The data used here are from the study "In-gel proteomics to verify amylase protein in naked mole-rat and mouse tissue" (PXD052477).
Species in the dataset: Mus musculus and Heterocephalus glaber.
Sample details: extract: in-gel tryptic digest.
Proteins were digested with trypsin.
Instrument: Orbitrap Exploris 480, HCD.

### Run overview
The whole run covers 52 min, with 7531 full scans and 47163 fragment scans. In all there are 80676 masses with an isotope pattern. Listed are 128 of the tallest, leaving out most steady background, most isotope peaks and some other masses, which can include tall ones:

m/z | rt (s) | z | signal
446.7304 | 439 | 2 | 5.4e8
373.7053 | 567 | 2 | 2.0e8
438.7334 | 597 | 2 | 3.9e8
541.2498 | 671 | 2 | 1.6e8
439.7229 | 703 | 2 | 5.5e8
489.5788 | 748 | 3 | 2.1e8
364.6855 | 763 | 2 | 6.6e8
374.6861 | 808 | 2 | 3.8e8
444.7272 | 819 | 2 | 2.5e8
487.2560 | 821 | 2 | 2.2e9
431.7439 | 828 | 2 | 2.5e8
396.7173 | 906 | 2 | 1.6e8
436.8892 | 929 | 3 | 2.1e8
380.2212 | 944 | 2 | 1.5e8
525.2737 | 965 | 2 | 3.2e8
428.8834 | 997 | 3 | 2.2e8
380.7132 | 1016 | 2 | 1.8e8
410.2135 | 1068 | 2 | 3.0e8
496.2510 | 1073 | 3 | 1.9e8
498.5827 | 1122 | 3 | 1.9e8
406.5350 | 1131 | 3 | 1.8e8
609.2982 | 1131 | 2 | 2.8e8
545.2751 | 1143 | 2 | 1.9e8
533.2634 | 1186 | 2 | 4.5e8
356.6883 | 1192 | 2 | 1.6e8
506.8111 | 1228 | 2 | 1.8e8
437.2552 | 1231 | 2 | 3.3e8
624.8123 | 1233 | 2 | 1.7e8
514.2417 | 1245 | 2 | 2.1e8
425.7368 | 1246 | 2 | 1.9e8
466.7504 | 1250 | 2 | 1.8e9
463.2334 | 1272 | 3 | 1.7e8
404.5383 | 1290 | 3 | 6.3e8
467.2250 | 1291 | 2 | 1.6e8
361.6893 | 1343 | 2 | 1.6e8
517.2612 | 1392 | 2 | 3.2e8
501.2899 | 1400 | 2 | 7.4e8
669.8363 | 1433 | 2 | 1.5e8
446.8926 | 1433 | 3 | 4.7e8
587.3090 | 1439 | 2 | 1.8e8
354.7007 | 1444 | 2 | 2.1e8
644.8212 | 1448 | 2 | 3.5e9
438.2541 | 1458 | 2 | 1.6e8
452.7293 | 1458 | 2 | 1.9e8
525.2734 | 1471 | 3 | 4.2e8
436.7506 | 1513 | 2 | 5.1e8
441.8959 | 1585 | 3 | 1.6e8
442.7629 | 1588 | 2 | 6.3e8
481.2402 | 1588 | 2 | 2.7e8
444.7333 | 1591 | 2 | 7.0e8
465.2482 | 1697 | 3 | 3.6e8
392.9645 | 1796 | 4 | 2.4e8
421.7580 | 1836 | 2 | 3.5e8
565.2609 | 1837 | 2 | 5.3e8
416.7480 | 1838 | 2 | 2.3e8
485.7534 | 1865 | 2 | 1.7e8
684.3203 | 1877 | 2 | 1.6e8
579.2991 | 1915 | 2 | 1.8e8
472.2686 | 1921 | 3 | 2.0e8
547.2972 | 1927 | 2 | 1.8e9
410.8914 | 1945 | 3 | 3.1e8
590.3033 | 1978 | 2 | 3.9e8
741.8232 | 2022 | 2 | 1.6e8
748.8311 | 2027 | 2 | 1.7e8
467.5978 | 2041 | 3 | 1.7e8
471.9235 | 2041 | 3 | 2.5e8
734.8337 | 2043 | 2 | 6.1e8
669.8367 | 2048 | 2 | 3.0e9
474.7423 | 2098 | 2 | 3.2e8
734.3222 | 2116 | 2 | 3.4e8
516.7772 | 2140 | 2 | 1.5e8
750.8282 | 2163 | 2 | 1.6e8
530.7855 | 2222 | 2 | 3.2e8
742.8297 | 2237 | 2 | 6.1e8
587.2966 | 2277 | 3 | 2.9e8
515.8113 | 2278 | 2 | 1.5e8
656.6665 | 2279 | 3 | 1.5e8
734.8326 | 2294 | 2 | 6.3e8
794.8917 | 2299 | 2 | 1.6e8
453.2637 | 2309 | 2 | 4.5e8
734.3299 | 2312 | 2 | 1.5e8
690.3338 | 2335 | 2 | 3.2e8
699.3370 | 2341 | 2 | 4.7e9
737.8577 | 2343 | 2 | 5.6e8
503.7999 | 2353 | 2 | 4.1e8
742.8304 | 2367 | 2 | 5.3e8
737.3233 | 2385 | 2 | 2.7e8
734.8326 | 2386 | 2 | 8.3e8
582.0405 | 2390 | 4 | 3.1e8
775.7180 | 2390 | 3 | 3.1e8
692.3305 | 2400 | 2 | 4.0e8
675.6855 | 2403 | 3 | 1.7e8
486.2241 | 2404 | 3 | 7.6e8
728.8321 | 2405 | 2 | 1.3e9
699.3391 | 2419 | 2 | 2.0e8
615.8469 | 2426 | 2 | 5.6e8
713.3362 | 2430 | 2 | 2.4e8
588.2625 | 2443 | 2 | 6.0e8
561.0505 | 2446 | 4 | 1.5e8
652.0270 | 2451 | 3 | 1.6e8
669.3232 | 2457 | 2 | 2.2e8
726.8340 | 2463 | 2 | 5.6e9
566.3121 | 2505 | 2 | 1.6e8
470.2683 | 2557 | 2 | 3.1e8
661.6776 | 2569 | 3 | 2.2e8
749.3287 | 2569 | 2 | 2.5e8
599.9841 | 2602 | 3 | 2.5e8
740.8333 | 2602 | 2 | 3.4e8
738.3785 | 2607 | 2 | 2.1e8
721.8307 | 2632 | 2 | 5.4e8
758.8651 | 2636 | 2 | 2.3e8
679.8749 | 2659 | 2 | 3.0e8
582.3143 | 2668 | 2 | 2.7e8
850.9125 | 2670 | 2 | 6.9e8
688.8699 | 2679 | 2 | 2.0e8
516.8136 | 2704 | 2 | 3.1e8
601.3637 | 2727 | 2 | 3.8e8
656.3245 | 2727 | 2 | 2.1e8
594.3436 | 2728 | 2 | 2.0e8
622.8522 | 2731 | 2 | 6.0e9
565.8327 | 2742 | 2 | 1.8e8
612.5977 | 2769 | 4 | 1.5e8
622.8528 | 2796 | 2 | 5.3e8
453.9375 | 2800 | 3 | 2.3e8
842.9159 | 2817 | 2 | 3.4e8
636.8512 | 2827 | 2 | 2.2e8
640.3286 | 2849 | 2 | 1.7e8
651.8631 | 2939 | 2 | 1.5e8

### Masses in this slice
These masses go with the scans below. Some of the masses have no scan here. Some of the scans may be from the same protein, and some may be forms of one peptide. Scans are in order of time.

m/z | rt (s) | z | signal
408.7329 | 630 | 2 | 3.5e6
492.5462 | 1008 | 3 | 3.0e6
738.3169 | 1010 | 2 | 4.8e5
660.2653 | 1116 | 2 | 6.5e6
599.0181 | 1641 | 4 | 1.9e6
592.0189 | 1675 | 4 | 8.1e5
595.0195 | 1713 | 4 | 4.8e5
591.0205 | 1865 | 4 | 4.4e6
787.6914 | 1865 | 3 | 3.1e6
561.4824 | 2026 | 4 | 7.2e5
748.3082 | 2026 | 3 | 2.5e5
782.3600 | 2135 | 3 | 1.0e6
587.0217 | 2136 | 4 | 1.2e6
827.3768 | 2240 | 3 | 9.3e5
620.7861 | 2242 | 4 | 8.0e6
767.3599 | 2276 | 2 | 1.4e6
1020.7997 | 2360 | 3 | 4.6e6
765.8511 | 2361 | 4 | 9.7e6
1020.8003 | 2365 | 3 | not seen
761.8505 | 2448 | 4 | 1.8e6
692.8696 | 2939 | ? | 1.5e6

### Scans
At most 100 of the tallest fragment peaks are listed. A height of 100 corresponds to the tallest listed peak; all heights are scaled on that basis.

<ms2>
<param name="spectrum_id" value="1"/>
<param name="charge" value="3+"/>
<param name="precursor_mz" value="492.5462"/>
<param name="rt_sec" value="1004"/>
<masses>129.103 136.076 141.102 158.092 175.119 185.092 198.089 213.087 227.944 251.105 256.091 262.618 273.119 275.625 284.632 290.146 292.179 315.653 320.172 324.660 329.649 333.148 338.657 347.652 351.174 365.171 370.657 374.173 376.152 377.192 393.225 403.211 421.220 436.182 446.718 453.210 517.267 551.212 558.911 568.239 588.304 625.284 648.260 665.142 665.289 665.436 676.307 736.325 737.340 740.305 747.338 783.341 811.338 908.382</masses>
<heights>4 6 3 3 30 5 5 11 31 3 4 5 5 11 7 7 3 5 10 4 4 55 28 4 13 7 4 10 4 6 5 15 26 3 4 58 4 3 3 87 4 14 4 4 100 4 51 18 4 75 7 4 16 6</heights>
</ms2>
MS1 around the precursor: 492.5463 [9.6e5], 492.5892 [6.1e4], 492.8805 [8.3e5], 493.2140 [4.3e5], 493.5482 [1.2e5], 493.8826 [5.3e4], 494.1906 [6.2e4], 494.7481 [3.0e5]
Sequence: RYTM[Oxidation]GDAPDYDR
Reliability: almost certain
Other possibilities: none found
From: Glutathione S-transferase (LOC101707238, A0AAX6PKH4, Heterocephalus glaber)
Peak labels:
m/z 136.076: imm Y
m/z 158.092: y1-NH3
m/z 175.119: y1
m/z 185.092: internal PD-CO
m/z 213.087: internal PD
m/z 273.119: y2-NH3
m/z 275.625: b4-H2O 2+
m/z 284.632: b4 2+
m/z 290.146: y2
m/z 292.179: a2
m/z 320.172: b2
m/z 333.148: y5 2+
m/z 370.657: b6 2+
m/z 376.152: internal PDY
m/z 393.225: a3
m/z 403.211: b3-H2O
m/z 421.220: b3
m/z 436.182: y3-NH3
m/z 453.210: y3
m/z 551.212: y4-NH3
m/z 568.239: y4
m/z 648.260: y5-NH3
m/z 665.289: y5
m/z 676.307: b6-CH4SO
m/z 736.325: y6
m/z 740.305: b6
m/z 747.338: b7-CH4SO
m/z 783.341: a7
m/z 811.338: b7

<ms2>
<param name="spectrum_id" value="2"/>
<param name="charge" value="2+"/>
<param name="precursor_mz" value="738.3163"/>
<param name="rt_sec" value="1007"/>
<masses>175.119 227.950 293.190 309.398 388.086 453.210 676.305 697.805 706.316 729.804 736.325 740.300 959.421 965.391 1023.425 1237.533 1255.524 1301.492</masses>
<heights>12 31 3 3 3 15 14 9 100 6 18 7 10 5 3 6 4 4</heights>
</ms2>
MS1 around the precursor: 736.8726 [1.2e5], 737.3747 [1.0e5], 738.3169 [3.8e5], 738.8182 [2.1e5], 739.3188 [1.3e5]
The same neutral mass as scan 1, at another charge and at about the same time. Recurring here: that scan's b6, y1, y3 and y6.
Sequence: RYTM[Oxidation]GDAPDYDR
Reliability: highly likely
Other possibilities: none found
From: Glutathione S-transferase (LOC101707238, A0AAX6PKH4, Heterocephalus glaber)
Peak labels:
m/z 175.119: y1
m/z 453.210: y3
m/z 676.305: b6-CH4SO
m/z 706.316: precursor-CH4SO 2+
m/z 729.804: precursor-NH3 2+
m/z 736.325: y6
m/z 740.300: b6
m/z 959.421: b9-CH4SO
m/z 1023.425: b9
m/z 1255.524: y11-CH4SO
m/z 1301.492: b11

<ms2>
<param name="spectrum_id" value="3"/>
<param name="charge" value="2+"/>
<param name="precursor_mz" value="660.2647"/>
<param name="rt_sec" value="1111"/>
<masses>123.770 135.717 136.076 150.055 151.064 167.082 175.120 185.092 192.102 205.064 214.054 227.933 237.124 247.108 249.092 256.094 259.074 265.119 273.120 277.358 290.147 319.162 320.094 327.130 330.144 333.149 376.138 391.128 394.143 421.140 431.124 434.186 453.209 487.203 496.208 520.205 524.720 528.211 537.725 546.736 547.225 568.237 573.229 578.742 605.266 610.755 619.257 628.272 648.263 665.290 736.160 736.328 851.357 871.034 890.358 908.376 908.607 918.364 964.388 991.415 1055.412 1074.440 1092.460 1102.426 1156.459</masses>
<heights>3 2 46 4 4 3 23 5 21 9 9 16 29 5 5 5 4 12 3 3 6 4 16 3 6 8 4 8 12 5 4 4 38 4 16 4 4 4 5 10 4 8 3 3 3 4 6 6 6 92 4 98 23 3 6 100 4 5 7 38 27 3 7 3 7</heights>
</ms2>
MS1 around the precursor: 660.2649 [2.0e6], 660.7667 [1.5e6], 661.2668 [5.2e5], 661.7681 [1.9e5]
Compared with scan 1, this peptide measures about 156.10 Da lighter. Shared peaks include scan 1's y1, y2, y3, y4, y5, y5 2+ and y6. Shifted by that mass: that scan's b3 to 265.119 (b2 here).
Sequence: YTM[Oxidation]GDAPDYDR
Reliability: almost certain
Other possibilities: none found
From: Glutathione S-transferase (LOC101707238, A0AAX6PKH4, Heterocephalus glaber) (or a close relative)
Peak labels:
m/z 136.076: imm Y
m/z 175.120: y1
m/z 205.064: internal M[Oxidation]G
m/z 237.124: a2
m/z 247.108: b2-H2O
m/z 249.092: internal TM[Oxidation]
m/z 265.119: b2
m/z 273.120: y2-NH3
m/z 290.147: y2
m/z 320.094: internal M[Oxidation]GD
m/z 333.149: y5 2+
m/z 391.128: internal M[Oxidation]GDA
m/z 394.143: b3-H2O
m/z 421.140: internal TM[Oxidation]GD
m/z 453.209: y3
m/z 496.208: y9-CH4SO 2+
m/z 520.205: b5-CH4SO
m/z 528.211: y9 2+
m/z 568.237: y4
m/z 648.263: y5-NH3
m/z 665.290: y5
m/z 736.328: y6
m/z 851.357: y7
m/z 890.358: y8-H2O
m/z 908.376: y8
m/z 991.415: y9-CH4SO
m/z 1055.412: y9
m/z 1092.460: y10-CH4SO
m/z 1156.459: y10

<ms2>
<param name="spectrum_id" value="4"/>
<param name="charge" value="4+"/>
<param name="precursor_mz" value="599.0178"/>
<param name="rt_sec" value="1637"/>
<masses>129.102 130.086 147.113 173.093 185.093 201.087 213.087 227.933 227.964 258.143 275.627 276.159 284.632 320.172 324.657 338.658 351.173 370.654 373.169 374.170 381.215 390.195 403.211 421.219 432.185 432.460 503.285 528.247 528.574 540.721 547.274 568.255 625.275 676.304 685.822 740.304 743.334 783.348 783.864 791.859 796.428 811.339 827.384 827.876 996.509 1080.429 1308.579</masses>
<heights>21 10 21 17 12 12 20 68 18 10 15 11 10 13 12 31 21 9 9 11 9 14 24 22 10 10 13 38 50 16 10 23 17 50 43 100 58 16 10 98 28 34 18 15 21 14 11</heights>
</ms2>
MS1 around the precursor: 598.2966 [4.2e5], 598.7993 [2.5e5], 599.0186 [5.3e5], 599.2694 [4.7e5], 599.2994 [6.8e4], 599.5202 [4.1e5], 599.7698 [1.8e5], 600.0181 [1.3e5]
Relative to scan 1, the neutral mass is about 917.43 Da heavier. Recurring here: scan 1's b2, b3, b4 2+, b6, b6 2+ and b7. Shifted by that mass, divided by the ion's charge: scan 1's y5 2+ to 791.859 (y12 2+ here).
Sequence: RYTM[Oxidation]GDAPDYDRSQW[Dioxidation]LNEK
Reliability: more likely than not
Other possibilities: none found
From: Glutathione S-transferase (LOC101707238, A0AAX6PKH4, Heterocephalus glaber), if the peptide is right
Peak labels:
m/z 129.102: y1-H2O
m/z 130.086: y1-NH3
m/z 147.113: y1
m/z 185.093: internal PD-CO
m/z 213.087: internal PD
m/z 258.143: y2-H2O
m/z 275.627: b4-H2O 2+
m/z 276.159: y2
m/z 284.632: b4 2+
m/z 320.172: b2
m/z 370.654: b6 2+
m/z 373.169: y3-NH3
m/z 390.195: y3
m/z 403.211: b3-H2O
m/z 421.219: b3
m/z 503.285: y4
m/z 528.247: y12 3+
m/z 568.255: b4
m/z 625.275: b5
m/z 676.304: b6-CH4SO
m/z 685.822: y10 2+
m/z 740.304: b6
m/z 743.334: y11 2+
m/z 783.348: y12-NH3 2+
m/z 791.859: y12 2+
m/z 811.339: b7
m/z 827.384: y13 2+

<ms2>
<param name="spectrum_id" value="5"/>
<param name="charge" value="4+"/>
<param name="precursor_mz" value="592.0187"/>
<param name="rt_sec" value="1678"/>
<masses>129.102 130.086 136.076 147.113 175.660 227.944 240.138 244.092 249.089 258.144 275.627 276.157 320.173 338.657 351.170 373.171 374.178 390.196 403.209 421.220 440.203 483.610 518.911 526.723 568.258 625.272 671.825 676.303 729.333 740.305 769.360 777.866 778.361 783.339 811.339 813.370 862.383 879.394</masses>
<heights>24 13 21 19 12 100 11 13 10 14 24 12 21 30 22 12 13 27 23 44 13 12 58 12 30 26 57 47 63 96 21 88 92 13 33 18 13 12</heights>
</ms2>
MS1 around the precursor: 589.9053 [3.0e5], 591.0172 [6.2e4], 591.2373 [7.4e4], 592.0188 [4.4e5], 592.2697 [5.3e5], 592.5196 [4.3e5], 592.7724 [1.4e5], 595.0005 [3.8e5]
Relative to scan 1, the neutral mass is about 889.43 Da heavier. The peaks in common include scan 1's b2, b3, b6 and b7. Shifted by that mass, divided by the ion's charge: scan 1's y5 2+ to 777.866 (y12 2+ here).
Sequence: RYTM[Oxidation]GDAPDYDRSQW[Trp->Kynurenin]LNEK
Reliability: more likely than not
Other possibilities: none found
From: Glutathione S-transferase (LOC101707238, A0AAX6PKH4, Heterocephalus glaber), if the peptide is right
Peak labels:
m/z 129.102: y1-H2O
m/z 130.086: y1-NH3
m/z 136.076: imm Y
m/z 147.113: y1
m/z 244.092: internal NE
m/z 249.089: internal TM[Oxidation]
m/z 258.144: y2-H2O
m/z 275.627: b4-H2O 2+
m/z 276.157: y2
m/z 320.173: b2
m/z 373.171: y3-NH3
m/z 390.196: y3
m/z 403.209: b3-H2O
m/z 421.220: b3
m/z 518.911: y12 3+
m/z 568.258: b4
m/z 625.272: b5
m/z 671.825: y10 2+
m/z 676.303: b6-CH4SO
m/z 729.333: y11 2+
m/z 740.305: b6
m/z 769.360: y12-NH3 2+
m/z 777.866: y12 2+
m/z 778.361: y12 2+ 13C
m/z 811.339: b7
m/z 813.370: y13 2+
m/z 862.383: y14-NH3 2+

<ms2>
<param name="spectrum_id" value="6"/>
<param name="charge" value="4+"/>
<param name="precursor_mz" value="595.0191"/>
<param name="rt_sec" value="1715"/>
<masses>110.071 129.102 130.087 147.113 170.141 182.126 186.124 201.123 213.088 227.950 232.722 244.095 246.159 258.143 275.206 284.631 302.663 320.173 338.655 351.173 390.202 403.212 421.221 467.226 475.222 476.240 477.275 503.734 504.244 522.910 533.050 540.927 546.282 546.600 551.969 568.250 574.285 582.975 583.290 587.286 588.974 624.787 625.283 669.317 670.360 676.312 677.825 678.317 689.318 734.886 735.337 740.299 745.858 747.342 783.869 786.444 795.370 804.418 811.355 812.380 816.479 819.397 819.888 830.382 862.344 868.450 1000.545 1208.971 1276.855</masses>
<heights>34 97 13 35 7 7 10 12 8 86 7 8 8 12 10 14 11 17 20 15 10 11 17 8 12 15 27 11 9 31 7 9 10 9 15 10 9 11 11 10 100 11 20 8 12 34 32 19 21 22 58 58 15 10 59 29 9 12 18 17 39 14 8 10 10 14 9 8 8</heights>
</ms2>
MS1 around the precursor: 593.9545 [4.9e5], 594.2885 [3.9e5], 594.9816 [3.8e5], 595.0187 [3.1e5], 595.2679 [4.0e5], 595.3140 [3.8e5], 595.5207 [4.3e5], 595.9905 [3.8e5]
Relative to scan 1, this peptide measures about 901.43 Da heavier. Shared peaks include scan 1's b2, b3, b4 2+, b6 and b7. Moved by the same mass, divided by the ion's charge: that scan's y5 2+ to 783.869 (y12 2+ here).
Sequence: RYTM[Oxidation]GDAPDYDRSQW[Oxidation]LNEK
Reliability: more likely than not
Other possibilities: none found
From: Glutathione S-transferase (LOC101707238, A0AAX6PKH4, Heterocephalus glaber), if the peptide is right
Peak labels:
m/z 129.102: y1-H2O
m/z 130.087: y1-NH3
m/z 147.113: y1
m/z 244.095: internal GDA
m/z 258.143: y2-H2O
m/z 284.631: b4 2+
m/z 320.173: b2
m/z 390.202: y3
m/z 403.212: b3-H2O
m/z 421.221: b3
m/z 522.910: y12 3+
m/z 546.600: y13 3+
m/z 568.250: b4
m/z 587.286: y9-H2O 2+
m/z 625.283: b5
m/z 669.317: y10-NH3 2+
m/z 676.312: b6-CH4SO
m/z 677.825: y10 2+
m/z 735.337: y11 2+
m/z 740.299: b6
m/z 747.342: b7-CH4SO
m/z 783.869: y12 2+
m/z 811.355: b7
m/z 819.397: y13 2+

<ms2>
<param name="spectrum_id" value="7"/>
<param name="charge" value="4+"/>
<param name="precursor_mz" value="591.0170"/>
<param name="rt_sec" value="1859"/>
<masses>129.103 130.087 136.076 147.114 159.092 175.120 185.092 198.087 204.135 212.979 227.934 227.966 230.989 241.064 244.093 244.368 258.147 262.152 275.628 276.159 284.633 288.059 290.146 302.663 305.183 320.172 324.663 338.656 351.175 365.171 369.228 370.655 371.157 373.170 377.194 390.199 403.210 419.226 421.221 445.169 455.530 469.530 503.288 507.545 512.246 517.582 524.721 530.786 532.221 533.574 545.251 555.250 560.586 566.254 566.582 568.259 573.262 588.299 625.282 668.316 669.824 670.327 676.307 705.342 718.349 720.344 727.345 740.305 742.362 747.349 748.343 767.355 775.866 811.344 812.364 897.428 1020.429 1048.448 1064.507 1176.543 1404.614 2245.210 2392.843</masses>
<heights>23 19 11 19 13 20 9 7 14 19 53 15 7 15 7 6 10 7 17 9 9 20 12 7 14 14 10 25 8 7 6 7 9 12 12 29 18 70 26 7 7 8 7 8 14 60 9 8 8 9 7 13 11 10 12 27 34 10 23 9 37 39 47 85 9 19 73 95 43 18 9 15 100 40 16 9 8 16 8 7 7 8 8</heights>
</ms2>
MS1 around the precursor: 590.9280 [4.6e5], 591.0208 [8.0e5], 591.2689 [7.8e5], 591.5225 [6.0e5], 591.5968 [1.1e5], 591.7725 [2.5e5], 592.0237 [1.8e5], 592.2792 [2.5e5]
Compared with scan 1, the neutral mass is about 885.42 Da heavier. Recurring here: that scan's b2, b3, b4 2+, b6, b6 2+ and b7. Shifted by that mass, divided by the ion's charge: scan 1's y5 2+ to 775.866 (y12 2+ here).
Sequence: RYTM[Oxidation]GDAPDYDRSQWLNEK
Reliability: highly likely
Other possibilities: none found
From: Glutathione S-transferase (LOC101707238, A0AAX6PKH4, Heterocephalus glaber)
Peak labels:
m/z 129.103: y1-H2O
m/z 130.087: y1-NH3
m/z 136.076: imm Y
m/z 147.114: y1
m/z 159.092: imm W
m/z 244.093: internal NE
m/z 258.147: y2-H2O
m/z 275.628: b4-H2O 2+
m/z 276.159: y2
m/z 284.633: b4 2+
m/z 320.172: b2
m/z 370.655: b6 2+
m/z 373.170: y3-NH3
m/z 390.199: y3
m/z 403.210: b3-H2O
m/z 421.221: b3
m/z 503.288: y4
m/z 517.582: y12 3+
m/z 530.786: y8 2+
m/z 568.259: b4
m/z 588.299: y9 2+
m/z 625.282: b5
m/z 669.824: y10 2+
m/z 670.327: y10 2+ 13C
m/z 676.307: b6-CH4SO
m/z 718.349: y11-H2O 2+
m/z 727.345: y11 2+
m/z 740.305: b6
m/z 747.349: b7-CH4SO
m/z 767.355: y12-NH3 2+
m/z 775.866: y12 2+
m/z 811.344: b7
m/z 897.428: y15 2+

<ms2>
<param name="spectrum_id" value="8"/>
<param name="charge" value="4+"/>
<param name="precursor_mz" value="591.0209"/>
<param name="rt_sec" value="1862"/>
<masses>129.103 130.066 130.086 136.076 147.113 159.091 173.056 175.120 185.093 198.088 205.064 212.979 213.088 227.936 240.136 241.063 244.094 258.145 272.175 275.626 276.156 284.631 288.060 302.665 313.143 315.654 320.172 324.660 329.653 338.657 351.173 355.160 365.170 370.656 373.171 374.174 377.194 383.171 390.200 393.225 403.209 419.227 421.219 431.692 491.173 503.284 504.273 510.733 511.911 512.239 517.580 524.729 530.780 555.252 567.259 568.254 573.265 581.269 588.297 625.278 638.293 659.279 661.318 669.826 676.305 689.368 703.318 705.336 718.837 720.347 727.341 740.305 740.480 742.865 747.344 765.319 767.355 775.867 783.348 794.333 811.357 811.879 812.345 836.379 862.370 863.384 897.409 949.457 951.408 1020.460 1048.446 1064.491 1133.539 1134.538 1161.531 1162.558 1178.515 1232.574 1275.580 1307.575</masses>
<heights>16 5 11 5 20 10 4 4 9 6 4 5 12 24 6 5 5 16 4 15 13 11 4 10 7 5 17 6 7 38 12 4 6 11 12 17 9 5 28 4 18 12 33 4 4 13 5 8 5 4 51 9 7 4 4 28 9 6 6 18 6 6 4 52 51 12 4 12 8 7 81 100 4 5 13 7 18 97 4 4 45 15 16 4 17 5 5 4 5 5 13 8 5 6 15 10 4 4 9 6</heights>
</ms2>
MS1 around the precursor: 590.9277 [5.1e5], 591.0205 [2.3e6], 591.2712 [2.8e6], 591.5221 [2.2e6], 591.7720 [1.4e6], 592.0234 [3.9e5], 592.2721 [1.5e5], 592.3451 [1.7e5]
The same precursor as scan 7 and at about the same time. Shared peaks include scan 7's y4, y8 2+, y9 2+, y10 2+, y11 2+, y12 2+, y12 3+ and y15 2+.
Sequence: RYTM[Oxidation]GDAPDYDRSQWLNEK
Reliability: almost certain
Other possibilities: none found
From: Glutathione S-transferase (LOC101707238, A0AAX6PKH4, Heterocephalus glaber)
Peak labels:
m/z 129.103: y1-H2O
m/z 130.086: y1-NH3
m/z 136.076: imm Y
m/z 147.113: y1
m/z 159.091: imm W
m/z 173.056: internal GD
m/z 185.093: internal PD-CO
m/z 205.064: internal M[Oxidation]G
m/z 213.088: internal PD
m/z 244.094: internal NE
m/z 258.145: y2-H2O
m/z 275.626: b4-H2O 2+
m/z 276.156: y2
m/z 284.631: b4 2+
m/z 313.143: b5 2+
m/z 320.172: b2
m/z 370.656: b6 2+
m/z 373.171: y3-NH3
m/z 390.200: y3
m/z 393.225: a3
m/z 403.209: b3-H2O
m/z 421.219: b3
m/z 503.284: y4
m/z 517.580: y12 3+
m/z 530.780: y8 2+
m/z 568.254: b4
m/z 588.297: y9 2+
m/z 625.278: b5
m/z 661.318: y10-NH3 2+
m/z 669.826: y10 2+
m/z 676.305: b6-CH4SO
m/z 689.368: y5
m/z 727.341: y11 2+
m/z 740.305: b6
m/z 747.344: b7-CH4SO
m/z 767.355: y12-NH3 2+
m/z 775.867: y12 2+
m/z 897.409: y15 2+

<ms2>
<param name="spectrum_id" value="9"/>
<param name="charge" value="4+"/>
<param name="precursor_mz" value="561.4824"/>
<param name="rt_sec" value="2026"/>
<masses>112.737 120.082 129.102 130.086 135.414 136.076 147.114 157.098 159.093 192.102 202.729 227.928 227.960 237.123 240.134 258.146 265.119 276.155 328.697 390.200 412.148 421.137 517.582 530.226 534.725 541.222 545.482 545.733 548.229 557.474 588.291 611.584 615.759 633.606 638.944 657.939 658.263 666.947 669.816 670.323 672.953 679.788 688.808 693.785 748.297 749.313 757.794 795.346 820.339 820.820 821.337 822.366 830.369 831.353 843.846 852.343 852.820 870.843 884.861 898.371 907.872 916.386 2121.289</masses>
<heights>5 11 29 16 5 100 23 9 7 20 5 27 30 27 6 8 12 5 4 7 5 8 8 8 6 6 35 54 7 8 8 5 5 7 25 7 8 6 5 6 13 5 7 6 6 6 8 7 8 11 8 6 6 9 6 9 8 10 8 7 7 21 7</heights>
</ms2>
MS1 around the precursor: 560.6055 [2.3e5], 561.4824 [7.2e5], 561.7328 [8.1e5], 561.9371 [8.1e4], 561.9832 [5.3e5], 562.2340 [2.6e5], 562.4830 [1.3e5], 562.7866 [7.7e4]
Against scan 7, the neutral mass is about 118.14 Da lighter. The peaks in common include that scan's y1, y2, y3, y9 2+ and y10 2+.
Sequence: YTM[Oxidation]GDAPDYDRSQWLNEK + a calcium ion in place of two protons (+37.947 Da) (site open)
Reliability: highly likely
Other possibilities: none found
From: Glutathione S-transferase (LOC101707238, A0AAX6PKH4, Heterocephalus glaber)
Peak labels:
m/z 129.102: y1-H2O
m/z 130.086: y1-NH3
m/z 136.076: imm Y
m/z 147.114: y1
m/z 159.093: imm W
m/z 237.123: a2
m/z 258.146: y2-H2O
m/z 265.119: b2
m/z 276.155: y2
m/z 390.200: y3
m/z 412.148: b3
m/z 421.137: internal TM[Oxidation]GD
m/z 530.226: y12 3+
m/z 545.482: precursor-CH4SO 4+
m/z 545.733: precursor-CH4SO 4+ 13C
m/z 588.291: y9 2+
m/z 669.816: y10 2+
m/z 670.323: y10 2+ 13C
m/z 821.337: y13-H2O 2+
m/z 830.369: y13 2+
m/z 907.872: y15-NH3 2+
m/z 916.386: y15 2+

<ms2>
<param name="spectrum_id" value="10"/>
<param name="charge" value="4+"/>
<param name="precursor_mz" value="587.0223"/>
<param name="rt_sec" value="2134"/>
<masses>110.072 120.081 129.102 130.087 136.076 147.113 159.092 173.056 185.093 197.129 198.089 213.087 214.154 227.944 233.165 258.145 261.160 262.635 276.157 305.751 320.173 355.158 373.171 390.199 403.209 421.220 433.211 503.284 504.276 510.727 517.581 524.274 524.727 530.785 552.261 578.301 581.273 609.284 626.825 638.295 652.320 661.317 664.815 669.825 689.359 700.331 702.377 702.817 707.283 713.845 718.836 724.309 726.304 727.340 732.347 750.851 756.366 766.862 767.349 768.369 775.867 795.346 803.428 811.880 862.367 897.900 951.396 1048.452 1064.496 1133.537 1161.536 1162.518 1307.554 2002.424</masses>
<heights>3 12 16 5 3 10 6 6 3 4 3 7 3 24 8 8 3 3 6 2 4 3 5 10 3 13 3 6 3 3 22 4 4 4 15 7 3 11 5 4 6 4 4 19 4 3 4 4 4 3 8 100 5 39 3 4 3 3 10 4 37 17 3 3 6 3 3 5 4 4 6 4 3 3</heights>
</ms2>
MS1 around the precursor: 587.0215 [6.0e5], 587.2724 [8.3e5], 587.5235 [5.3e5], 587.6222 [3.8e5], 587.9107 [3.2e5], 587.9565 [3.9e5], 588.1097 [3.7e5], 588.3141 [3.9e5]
Relative to scan 7, this peptide measures about 15.98 Da lighter. The peaks in common include that scan's y2, y3, y4, y8 2+, y10 2+, y11 2+, y12 2+ and y12 3+. Moved by the same mass: that scan's b6 to 724.309.
Sequence: RYTMGDAPDYDRSQWLNEK
Reliability: almost certain
Other possibilities: none found
From: Glutathione S-transferase (LOC101707238, A0AAX6PKH4, Heterocephalus glaber)
Peak labels:
m/z 129.102: y1-H2O
m/z 130.087: y1-NH3
m/z 136.076: imm Y
m/z 147.113: y1
m/z 159.092: imm W
m/z 173.056: internal GD
m/z 185.093: internal PD-CO
m/z 213.087: internal PD
m/z 258.145: y2-H2O
m/z 276.157: y2
m/z 320.173: b2
m/z 373.171: y3-NH3
m/z 390.199: y3
m/z 403.209: b3-H2O
m/z 421.220: b3
m/z 503.284: y4
m/z 517.581: y12 3+
m/z 530.785: y8 2+
m/z 552.261: b4
m/z 609.284: b5
m/z 661.317: y10-NH3 2+
m/z 669.825: y10 2+
m/z 689.359: y5
m/z 707.283: b6-NH3
m/z 724.309: b6
m/z 727.340: y11 2+
m/z 766.862: y12-H2O 2+
m/z 767.349: y12-NH3 2+
m/z 775.867: y12 2+
m/z 795.346: b7

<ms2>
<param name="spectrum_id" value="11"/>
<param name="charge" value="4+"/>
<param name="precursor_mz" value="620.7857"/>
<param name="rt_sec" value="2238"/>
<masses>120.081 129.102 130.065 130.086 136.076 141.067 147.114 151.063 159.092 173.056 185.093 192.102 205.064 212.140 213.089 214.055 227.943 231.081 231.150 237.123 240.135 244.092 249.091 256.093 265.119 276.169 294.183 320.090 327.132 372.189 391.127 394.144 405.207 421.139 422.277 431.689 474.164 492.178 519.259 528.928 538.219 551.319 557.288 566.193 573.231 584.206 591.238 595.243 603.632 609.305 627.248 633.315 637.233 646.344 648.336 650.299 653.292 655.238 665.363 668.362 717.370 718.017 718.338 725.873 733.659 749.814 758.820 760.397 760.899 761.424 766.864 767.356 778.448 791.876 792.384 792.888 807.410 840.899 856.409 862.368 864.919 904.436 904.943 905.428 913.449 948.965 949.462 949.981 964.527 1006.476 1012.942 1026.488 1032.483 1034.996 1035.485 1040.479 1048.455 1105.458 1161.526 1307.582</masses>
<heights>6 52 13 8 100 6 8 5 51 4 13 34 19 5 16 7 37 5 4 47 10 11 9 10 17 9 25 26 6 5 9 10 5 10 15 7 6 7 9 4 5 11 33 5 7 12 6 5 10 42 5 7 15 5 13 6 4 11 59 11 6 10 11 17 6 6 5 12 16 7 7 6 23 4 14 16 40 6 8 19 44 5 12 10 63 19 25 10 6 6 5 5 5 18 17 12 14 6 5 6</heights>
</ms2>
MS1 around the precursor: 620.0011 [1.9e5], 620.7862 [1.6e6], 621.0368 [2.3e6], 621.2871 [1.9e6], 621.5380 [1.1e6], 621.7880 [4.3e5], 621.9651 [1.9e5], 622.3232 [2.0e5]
Compared with scan 9, the neutral mass is about 237.21 Da heavier. Shared peaks include that scan's b2 and y1. Moved by the same mass, divided by the ion's charge: that scan's y12 3+ to 609.305 (y14 3+ here), y13 2+ to 948.965 (y15 2+ here), y15 2+ to 1034.996 (y17 2+ here).
Sequence: YTM[Oxidation]GDAPDYDRSQWLNEKFK
Reliability: almost certain
Other possibilities: none found
From: Glutathione S-transferase (LOC101707238, A0AAX6PKH4, Heterocephalus glaber)
Peak labels:
m/z 120.081: imm F
m/z 129.102: y1-H2O
m/z 130.086: y1-NH3
m/z 136.076: imm Y
m/z 147.114: y1
m/z 159.092: imm W
m/z 173.056: internal GD
m/z 185.093: internal PD-CO
m/z 205.064: internal M[Oxidation]G
m/z 213.089: internal PD
m/z 231.081: internal TM[Oxidation]-H2O
m/z 237.123: a2
m/z 244.092: internal NE
m/z 249.091: internal TM[Oxidation]
m/z 265.119: b2
m/z 276.169: y2-H2O
m/z 294.183: y2
m/z 320.090: internal M[Oxidation]GD
m/z 372.189: internal NEK
m/z 391.127: internal M[Oxidation]GDA
m/z 394.144: b3-H2O
m/z 421.139: internal TM[Oxidation]GD
m/z 422.277: y3
m/z 519.259: internal NEKF
m/z 551.319: y4
m/z 566.193: b5-H2O
m/z 584.206: b5
m/z 591.238: b6-CH4SO
m/z 609.305: y14 3+
m/z 627.248: a6
m/z 637.233: b6-H2O
m/z 648.336: y5-NH3
m/z 655.238: b6
m/z 665.363: y5
m/z 668.362: y10 2+
m/z 717.370: y11-NH3 2+
m/z 725.873: y11 2+
m/z 761.424: y6-NH3
m/z 778.448: y6
m/z 807.410: y12 2+
m/z 856.409: y13-NH3 2+
m/z 864.919: y13 2+
m/z 904.436: y14-H2O 2+
m/z 904.943: y14-NH3 2+
m/z 913.449: y14 2+
m/z 948.965: y15 2+
m/z 949.462: y15 2+ 13C
m/z 964.527: y7
m/z 1006.476: y16 2+
m/z 1026.488: y17-NH3 2+
m/z 1034.996: y17 2+

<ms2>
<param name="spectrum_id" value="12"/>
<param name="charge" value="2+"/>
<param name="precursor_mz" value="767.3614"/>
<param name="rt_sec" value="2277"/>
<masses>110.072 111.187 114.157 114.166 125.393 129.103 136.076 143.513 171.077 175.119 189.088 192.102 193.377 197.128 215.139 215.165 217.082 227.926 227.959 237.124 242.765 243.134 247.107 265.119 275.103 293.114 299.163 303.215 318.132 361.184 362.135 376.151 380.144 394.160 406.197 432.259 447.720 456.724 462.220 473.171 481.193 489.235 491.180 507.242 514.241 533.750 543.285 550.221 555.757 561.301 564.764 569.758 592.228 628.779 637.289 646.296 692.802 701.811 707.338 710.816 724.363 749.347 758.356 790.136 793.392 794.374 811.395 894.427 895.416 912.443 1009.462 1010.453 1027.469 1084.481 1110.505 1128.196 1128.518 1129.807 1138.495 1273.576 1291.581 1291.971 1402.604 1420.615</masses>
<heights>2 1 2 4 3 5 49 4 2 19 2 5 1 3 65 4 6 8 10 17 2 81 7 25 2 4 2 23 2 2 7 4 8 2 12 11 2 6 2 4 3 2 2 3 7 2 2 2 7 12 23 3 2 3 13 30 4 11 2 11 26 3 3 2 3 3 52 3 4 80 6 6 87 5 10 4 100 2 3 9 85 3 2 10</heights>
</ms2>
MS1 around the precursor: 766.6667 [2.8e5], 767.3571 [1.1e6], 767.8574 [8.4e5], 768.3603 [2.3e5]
Sequence: LEYTDTSYEEKR
Reliability: almost certain
Other possibilities: none found
From: Glutathione S-transferase (LOC101707238, A0AAX6PKH4, Heterocephalus glaber)
Peak labels:
m/z 136.076: imm Y
m/z 171.077: internal TS-H2O
m/z 175.119: y1
m/z 189.088: internal TS
m/z 215.139: a2
m/z 217.082: internal TD
m/z 237.124: internal YT-CO
m/z 243.134: b2
m/z 247.107: internal YT-H2O
m/z 265.119: internal YT
m/z 275.103: internal EY-H2O
m/z 293.114: internal EY
m/z 303.215: y2
m/z 318.132: internal TDT
m/z 362.135: internal YTD-H2O
m/z 376.151: internal EYT-H2O
m/z 380.144: internal YTD
m/z 394.160: internal EYT
m/z 406.197: b3
m/z 432.259: y3
m/z 447.720: y7-H2O 2+
m/z 456.724: y7 2+
m/z 481.193: internal YTDT
m/z 489.235: b4-H2O
m/z 507.242: b4
m/z 514.241: y8 2+
m/z 543.285: y4-H2O
m/z 555.757: y9-H2O 2+
m/z 561.301: y4
m/z 564.764: y9 2+
m/z 637.289: y10-H2O 2+
m/z 646.296: y10 2+
m/z 701.811: y11-H2O 2+
m/z 707.338: y5-NH3
m/z 710.816: y11 2+
m/z 724.363: y5
m/z 758.356: precursor-H2O 2+
m/z 793.392: y6-H2O
m/z 794.374: y6-NH3
m/z 811.395: y6
m/z 894.427: y7-H2O
m/z 895.416: y7-NH3
m/z 912.443: y7
m/z 1009.462: y8-H2O
m/z 1027.469: y8
m/z 1110.505: y9-H2O
m/z 1128.518: y9
m/z 1273.576: y10-H2O
m/z 1291.581: y10
m/z 1402.604: y11-H2O
m/z 1420.615: y11

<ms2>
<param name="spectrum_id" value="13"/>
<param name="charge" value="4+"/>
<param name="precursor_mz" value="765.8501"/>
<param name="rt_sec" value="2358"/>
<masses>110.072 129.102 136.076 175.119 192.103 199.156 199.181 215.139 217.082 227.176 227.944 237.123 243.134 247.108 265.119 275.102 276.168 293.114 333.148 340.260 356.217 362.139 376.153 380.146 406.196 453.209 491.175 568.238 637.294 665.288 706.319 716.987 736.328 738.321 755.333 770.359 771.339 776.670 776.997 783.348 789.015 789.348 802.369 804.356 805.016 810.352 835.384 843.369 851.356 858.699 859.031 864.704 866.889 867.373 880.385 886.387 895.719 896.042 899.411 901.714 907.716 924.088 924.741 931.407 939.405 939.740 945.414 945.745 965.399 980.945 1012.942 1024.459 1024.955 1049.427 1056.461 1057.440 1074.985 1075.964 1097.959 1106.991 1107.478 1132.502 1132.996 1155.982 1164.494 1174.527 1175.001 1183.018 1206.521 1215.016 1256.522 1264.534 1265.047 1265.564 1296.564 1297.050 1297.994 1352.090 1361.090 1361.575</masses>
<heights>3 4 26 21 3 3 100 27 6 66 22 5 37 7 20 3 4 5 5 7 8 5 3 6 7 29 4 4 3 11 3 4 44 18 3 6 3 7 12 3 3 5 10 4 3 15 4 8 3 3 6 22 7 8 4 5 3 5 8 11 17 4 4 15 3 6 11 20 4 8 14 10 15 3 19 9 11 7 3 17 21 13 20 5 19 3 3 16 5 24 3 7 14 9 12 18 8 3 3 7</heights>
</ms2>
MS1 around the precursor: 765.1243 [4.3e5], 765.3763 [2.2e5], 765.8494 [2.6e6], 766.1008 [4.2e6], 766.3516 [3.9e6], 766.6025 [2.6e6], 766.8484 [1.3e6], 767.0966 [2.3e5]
Against scan 2, the neutral mass is about 1584.75 Da heavier. Shared peaks include scan 2's y1, y3 and y6.
Sequence: LLLEYTDTSYEEKRYTM[Oxidation]GDAPDYDR
Reliability: almost certain
Other possibilities: none found
From: Glutathione S-transferase (LOC101707238, A0AAX6PKH4, Heterocephalus glaber)
Peak labels:
m/z 136.076: imm Y
m/z 175.119: y1
m/z 199.181: a2
m/z 215.139: internal LE-CO
m/z 217.082: internal TD
m/z 227.176: b2
m/z 237.123: internal YT-CO
m/z 243.134: internal LE
m/z 247.108: internal YT-H2O
m/z 265.119: internal YT
m/z 275.102: internal EY-H2O
m/z 293.114: internal EY
m/z 333.148: y5 2+
m/z 340.260: b3
m/z 356.217: internal LLE
m/z 362.139: internal YTD-H2O
m/z 376.153: internal PDY
m/z 380.146: internal YTD
m/z 406.196: internal LEY
m/z 453.209: y3
m/z 568.238: y4
m/z 665.288: y5
m/z 706.319: y12-CH4SO 2+
m/z 736.328: y6
m/z 738.321: y12 2+
m/z 776.670: y19 3+
m/z 802.369: y13 2+
m/z 810.352: y20 3+
m/z 851.356: y7
m/z 864.704: y21 3+
m/z 866.889: y14 2+
m/z 899.411: y15-CH4SO 2+
m/z 907.716: y22 3+
m/z 931.407: y15 2+
m/z 945.414: y23 3+
m/z 945.745: y23 3+ 13C
m/z 980.945: y16-CH4SO 2+
m/z 1012.942: y16 2+
m/z 1024.459: y17-CH4SO 2+
m/z 1024.955: y17-CH4SO 2+ 13C
m/z 1056.461: y17 2+
m/z 1074.985: y18-CH4SO 2+
m/z 1097.959: y18-H2O 2+
m/z 1106.991: y18 2+
m/z 1132.502: y19-CH4SO 2+
m/z 1132.996: y19-CH4SO 2+ 13C
m/z 1155.982: y19-NH3 2+
m/z 1164.494: y19 2+
m/z 1183.018: y20-CH4SO 2+
m/z 1206.521: y20-NH3 2+
m/z 1215.016: y20 2+
m/z 1296.564: y21 2+
m/z 1361.090: y22 2+

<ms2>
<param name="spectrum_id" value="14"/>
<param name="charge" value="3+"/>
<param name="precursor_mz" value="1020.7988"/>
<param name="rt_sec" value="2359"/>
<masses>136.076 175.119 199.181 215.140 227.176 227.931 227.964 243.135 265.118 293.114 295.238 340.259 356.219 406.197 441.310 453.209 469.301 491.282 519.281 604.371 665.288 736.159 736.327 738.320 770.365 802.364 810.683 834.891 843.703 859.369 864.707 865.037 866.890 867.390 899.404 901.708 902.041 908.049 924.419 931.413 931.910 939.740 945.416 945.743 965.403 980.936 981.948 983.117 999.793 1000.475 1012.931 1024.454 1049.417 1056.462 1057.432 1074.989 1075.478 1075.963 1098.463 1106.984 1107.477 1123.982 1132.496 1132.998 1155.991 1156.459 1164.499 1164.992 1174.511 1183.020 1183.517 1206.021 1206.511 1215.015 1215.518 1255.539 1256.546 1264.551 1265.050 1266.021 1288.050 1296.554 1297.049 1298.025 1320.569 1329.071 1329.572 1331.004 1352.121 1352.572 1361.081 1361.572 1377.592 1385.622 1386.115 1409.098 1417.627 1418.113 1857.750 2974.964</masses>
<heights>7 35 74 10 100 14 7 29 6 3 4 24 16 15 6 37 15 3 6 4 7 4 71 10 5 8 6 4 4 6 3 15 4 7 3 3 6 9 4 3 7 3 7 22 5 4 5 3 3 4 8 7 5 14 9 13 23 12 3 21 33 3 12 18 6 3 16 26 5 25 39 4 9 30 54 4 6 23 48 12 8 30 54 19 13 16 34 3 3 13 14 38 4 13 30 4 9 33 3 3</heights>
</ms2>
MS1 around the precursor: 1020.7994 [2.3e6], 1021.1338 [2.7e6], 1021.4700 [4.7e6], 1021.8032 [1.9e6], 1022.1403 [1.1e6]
The same neutral mass as scan 13, at another charge and at about the same time. Shared peaks include that scan's y16 2+, y17 2+, y18 2+, y19 2+, y20 2+, y21 2+, y22 2+ and y23 3+.
Sequence: LLLEYTDTSYEEKRYTM[Oxidation]GDAPDYDR
Reliability: almost certain
Other possibilities: none found
From: Glutathione S-transferase (LOC101707238, A0AAX6PKH4, Heterocephalus glaber)
Peak labels:
m/z 136.076: imm Y
m/z 175.119: y1
m/z 199.181: a2
m/z 215.140: internal LE-CO
m/z 227.176: b2
m/z 243.135: internal LE
m/z 265.118: internal YT
m/z 293.114: internal EY
m/z 340.259: b3
m/z 356.219: internal LLE
m/z 406.197: internal LEY
m/z 441.310: a4
m/z 453.209: y3
m/z 469.301: b4
m/z 519.281: internal LLEY
m/z 665.288: y5
m/z 736.327: y6
m/z 738.320: y12 2+
m/z 770.365: y13-CH4SO 2+
m/z 802.364: y13 2+
m/z 834.891: y14-CH4SO 2+
m/z 866.890: y14 2+
m/z 867.390: y14 2+ 13C
m/z 899.404: y15-CH4SO 2+
m/z 931.413: y15 2+
m/z 931.910: y15 2+ 13C
m/z 945.416: y23 3+
m/z 945.743: y23 3+ 13C
m/z 980.936: y16-CH4SO 2+
m/z 1012.931: y16 2+
m/z 1024.454: y17-CH4SO 2+
m/z 1056.462: y17 2+
m/z 1098.463: y18-NH3 2+
m/z 1106.984: y18 2+
m/z 1107.477: y18 2+ 13C
m/z 1132.496: y19-CH4SO 2+
m/z 1132.998: y19-CH4SO 2+ 13C
m/z 1155.991: y19-NH3 2+
m/z 1156.459: y10
m/z 1164.499: y19 2+
m/z 1164.992: y19 2+ 13C
m/z 1183.020: y20-CH4SO 2+
m/z 1183.517: y20-CH4SO 2+ 13C
m/z 1206.021: y20-H2O 2+
m/z 1206.511: y20-NH3 2+
m/z 1215.015: y20 2+
m/z 1215.518: y20 2+ 13C
m/z 1264.551: y21-CH4SO 2+
m/z 1265.050: y21-CH4SO 2+ 13C
m/z 1288.050: y21-NH3 2+
m/z 1296.554: y21 2+
m/z 1297.049: y21 2+ 13C
m/z 1329.071: y22-CH4SO 2+
m/z 1329.572: y22-CH4SO 2+ 13C
m/z 1352.572: y22-NH3 2+
m/z 1361.081: y22 2+
m/z 1361.572: y22 2+ 13C
m/z 1377.592: b23-NH3 2+
m/z 1386.115: b23 2+
m/z 1409.098: y23-NH3 2+
m/z 1417.627: y23 2+

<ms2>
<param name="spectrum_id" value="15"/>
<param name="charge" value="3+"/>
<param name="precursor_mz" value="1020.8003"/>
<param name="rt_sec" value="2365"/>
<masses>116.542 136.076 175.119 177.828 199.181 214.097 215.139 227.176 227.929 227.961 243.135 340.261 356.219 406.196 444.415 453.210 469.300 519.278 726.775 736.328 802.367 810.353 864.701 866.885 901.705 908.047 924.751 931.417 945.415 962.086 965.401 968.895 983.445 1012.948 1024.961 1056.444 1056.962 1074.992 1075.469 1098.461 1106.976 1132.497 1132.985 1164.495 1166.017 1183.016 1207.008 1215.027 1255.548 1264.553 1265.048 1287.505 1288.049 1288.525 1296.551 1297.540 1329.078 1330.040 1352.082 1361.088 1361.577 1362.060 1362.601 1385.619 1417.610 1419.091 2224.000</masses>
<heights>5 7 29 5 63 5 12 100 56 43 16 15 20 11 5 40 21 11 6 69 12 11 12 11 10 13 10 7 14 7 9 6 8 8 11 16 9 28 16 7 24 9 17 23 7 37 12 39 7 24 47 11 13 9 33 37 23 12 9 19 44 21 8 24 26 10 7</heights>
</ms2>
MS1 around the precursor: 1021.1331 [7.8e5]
Same precursor as scan 14 and at about the same time. Shared peaks include that scan's y17 2+, y18 2+, y19 2+, y20 2+, y21 2+, y22 2+, y23 2+ and y23 3+.
Sequence: LLLEYTDTSYEEKRYTM[Oxidation]GDAPDYDR
Reliability: almost certain
Other possibilities: none found
From: Glutathione S-transferase (LOC101707238, A0AAX6PKH4, Heterocephalus glaber)
Peak labels:
m/z 136.076: imm Y
m/z 175.119: y1
m/z 199.181: a2
m/z 215.139: internal LE-CO
m/z 227.176: b2
m/z 243.135: internal LE
m/z 340.261: b3
m/z 356.219: internal LLE
m/z 406.196: internal LEY
m/z 453.210: y3
m/z 469.300: b4
m/z 736.328: y6
m/z 802.367: y13 2+
m/z 866.885: y14 2+
m/z 931.417: y15 2+
m/z 945.415: y23 3+
m/z 1012.948: y16 2+
m/z 1056.444: y17 2+
m/z 1098.461: y18-NH3 2+
m/z 1106.976: y18 2+
m/z 1132.497: y19-CH4SO 2+
m/z 1164.495: y19 2+
m/z 1183.016: y20-CH4SO 2+
m/z 1215.027: y20 2+
m/z 1264.553: y21-CH4SO 2+
m/z 1265.048: y21-CH4SO 2+ 13C
m/z 1288.049: y21-NH3 2+
m/z 1296.551: y21 2+
m/z 1329.078: y22-CH4SO 2+
m/z 1352.082: y22-H2O 2+
m/z 1361.088: y22 2+
m/z 1385.619: y23-CH4SO 2+
m/z 1417.610: y23 2+

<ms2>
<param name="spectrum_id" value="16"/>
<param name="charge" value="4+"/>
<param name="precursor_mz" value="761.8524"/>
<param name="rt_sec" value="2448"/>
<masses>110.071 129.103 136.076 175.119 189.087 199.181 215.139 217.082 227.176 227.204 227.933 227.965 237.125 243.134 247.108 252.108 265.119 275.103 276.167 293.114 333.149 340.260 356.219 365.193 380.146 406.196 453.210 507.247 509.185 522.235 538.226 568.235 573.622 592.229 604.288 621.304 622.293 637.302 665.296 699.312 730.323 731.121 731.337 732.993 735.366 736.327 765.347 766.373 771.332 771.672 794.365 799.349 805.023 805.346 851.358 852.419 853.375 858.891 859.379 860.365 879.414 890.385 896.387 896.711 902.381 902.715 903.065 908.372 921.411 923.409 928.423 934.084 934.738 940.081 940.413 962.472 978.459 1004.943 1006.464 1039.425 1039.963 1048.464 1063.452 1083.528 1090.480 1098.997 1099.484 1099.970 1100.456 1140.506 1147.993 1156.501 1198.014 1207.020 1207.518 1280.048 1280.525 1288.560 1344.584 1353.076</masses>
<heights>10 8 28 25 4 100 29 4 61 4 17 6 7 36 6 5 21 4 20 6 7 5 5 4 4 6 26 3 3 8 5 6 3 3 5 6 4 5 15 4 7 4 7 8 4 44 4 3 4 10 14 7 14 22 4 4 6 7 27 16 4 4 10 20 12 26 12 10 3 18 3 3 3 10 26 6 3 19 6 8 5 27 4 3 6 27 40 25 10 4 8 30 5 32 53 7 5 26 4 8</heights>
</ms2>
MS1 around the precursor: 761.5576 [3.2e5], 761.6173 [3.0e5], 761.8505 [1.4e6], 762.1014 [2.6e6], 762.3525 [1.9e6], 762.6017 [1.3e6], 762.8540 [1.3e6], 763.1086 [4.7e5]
Against scan 13, this peptide measures about 15.99 Da lighter. The peaks in common include that scan's b3, y1, y3, y4, y5, y5 2+, y6 and y7. Shifted by that mass, divided by the ion's charge: that scan's y12 2+ to 730.323, y13 2+ to 794.365, y14 2+ to 858.891, y15 2+ to 923.409, y16 2+ to 1004.943.
Sequence: LLLEYTDTSYEEKRYTMGDAPDYDR
Reliability: almost certain
Other possibilities: none found
From: Glutathione S-transferase (LOC101707238, A0AAX6PKH4, Heterocephalus glaber)
Peak labels:
m/z 136.076: imm Y
m/z 175.119: y1
m/z 189.087: internal TS
m/z 199.181: a2
m/z 215.139: internal LE-CO
m/z 217.082: internal TD
m/z 227.176: b2
m/z 237.125: internal YT-CO
m/z 243.134: internal LE
m/z 247.108: internal YT-H2O
m/z 265.119: internal YT
m/z 275.103: internal EY-H2O
m/z 293.114: internal EY
m/z 333.149: y5 2+
m/z 340.260: b3
m/z 356.219: internal LLE
m/z 380.146: internal YTD
m/z 406.196: internal LEY
m/z 453.210: y3
m/z 507.247: internal LEYT
m/z 568.235: y4
m/z 665.296: y5
m/z 699.312: y17 3+
m/z 730.323: y12 2+
m/z 732.993: y18 3+
m/z 736.327: y6
m/z 771.332: y19 3+
m/z 771.672: y19 3+ 13C
m/z 794.365: y13 2+
m/z 805.023: y20 3+
m/z 851.358: y7
m/z 858.891: y14 2+
m/z 859.379: y21 3+
m/z 902.381: y22 3+
m/z 902.715: y22 3+ 13C
m/z 908.372: y8
m/z 923.409: y15 2+
m/z 940.081: y23 3+
m/z 940.413: y23 3+ 13C
m/z 1004.943: y16 2+
m/z 1039.425: y9
m/z 1048.464: y17 2+
m/z 1090.480: y18-NH3 2+
m/z 1098.997: y18 2+
m/z 1147.993: y19-NH3 2+
m/z 1156.501: y19 2+
m/z 1198.014: y20-H2O 2+
m/z 1207.020: y20 2+
m/z 1207.518: y20 2+ 13C
m/z 1280.048: y21-NH3 2+
m/z 1288.560: y21 2+
m/z 1353.076: y22 2+

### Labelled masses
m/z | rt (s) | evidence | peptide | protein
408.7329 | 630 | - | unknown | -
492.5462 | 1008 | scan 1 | RYTM[Oxidation]GDAPDYDR | Glutathione S-transferase (A0AAX6PKH4)
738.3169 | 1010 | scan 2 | RYTM[Oxidation]GDAPDYDR | Glutathione S-transferase (A0AAX6PKH4)
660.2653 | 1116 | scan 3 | YTM[Oxidation]GDAPDYDR | Glutathione S-transferase (A0AAX6PKH4) (or a close relative)
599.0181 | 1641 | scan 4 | RYTM[Oxidation]GDAPDYDRSQW[Dioxidation]LNEK (uncertain) | Glutathione S-transferase (A0AAX6PKH4), if the peptide is right
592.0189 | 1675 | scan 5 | RYTM[Oxidation]GDAPDYDRSQW[Trp->Kynurenin]LNEK (uncertain) | Glutathione S-transferase (A0AAX6PKH4), if the peptide is right
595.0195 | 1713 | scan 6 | RYTM[Oxidation]GDAPDYDRSQW[Oxidation]LNEK (uncertain) | Glutathione S-transferase (A0AAX6PKH4), if the peptide is right
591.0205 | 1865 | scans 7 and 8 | RYTM[Oxidation]GDAPDYDRSQWLNEK | Glutathione S-transferase (A0AAX6PKH4)
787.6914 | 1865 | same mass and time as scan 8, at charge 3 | RYTM[Oxidation]GDAPDYDRSQWLNEK | Glutathione S-transferase (A0AAX6PKH4)
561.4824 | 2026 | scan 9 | YTM[Oxidation]GDAPDYDRSQWLNEK, carrying a calcium ion in place of two protons (+37.947 Da) at an undetermined site | Glutathione S-transferase (A0AAX6PKH4)
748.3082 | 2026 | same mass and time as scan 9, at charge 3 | YTM[Oxidation]GDAPDYDRSQWLNEK + a calcium ion in place of two protons (+37.947 Da) (site open) | Glutathione S-transferase (A0AAX6PKH4)
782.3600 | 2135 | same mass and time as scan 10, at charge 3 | RYTMGDAPDYDRSQWLNEK | Glutathione S-transferase (A0AAX6PKH4)
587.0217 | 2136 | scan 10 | RYTMGDAPDYDRSQWLNEK | Glutathione S-transferase (A0AAX6PKH4)
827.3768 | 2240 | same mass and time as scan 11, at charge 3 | YTM[Oxidation]GDAPDYDRSQWLNEKFK | Glutathione S-transferase (A0AAX6PKH4)
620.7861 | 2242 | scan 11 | YTM[Oxidation]GDAPDYDRSQWLNEKFK | Glutathione S-transferase (A0AAX6PKH4)
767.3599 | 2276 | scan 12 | LEYTDTSYEEKR | Glutathione S-transferase (A0AAX6PKH4)
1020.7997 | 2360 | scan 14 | LLLEYTDTSYEEKRYTM[Oxidation]GDAPDYDR | Glutathione S-transferase (A0AAX6PKH4)
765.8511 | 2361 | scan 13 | LLLEYTDTSYEEKRYTM[Oxidation]GDAPDYDR | Glutathione S-transferase (A0AAX6PKH4)
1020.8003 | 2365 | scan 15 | LLLEYTDTSYEEKRYTM[Oxidation]GDAPDYDR | Glutathione S-transferase (A0AAX6PKH4)
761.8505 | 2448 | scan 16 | LLLEYTDTSYEEKRYTMGDAPDYDR | Glutathione S-transferase (A0AAX6PKH4)
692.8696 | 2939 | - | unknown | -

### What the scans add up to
- Scans 1, 2, 3, 7, 8, 9, 10, 11, 12, 13, 14, 15 and 16: 7 peptides of Glutathione S-transferase (LOC101707238, A0AAX6PKH4, Heterocephalus glaber). These scans cover residues 19-52 of its 218 residues. 1 of the peptides could also come from a close relative. Scans 4, 5 and 6 may belong here too.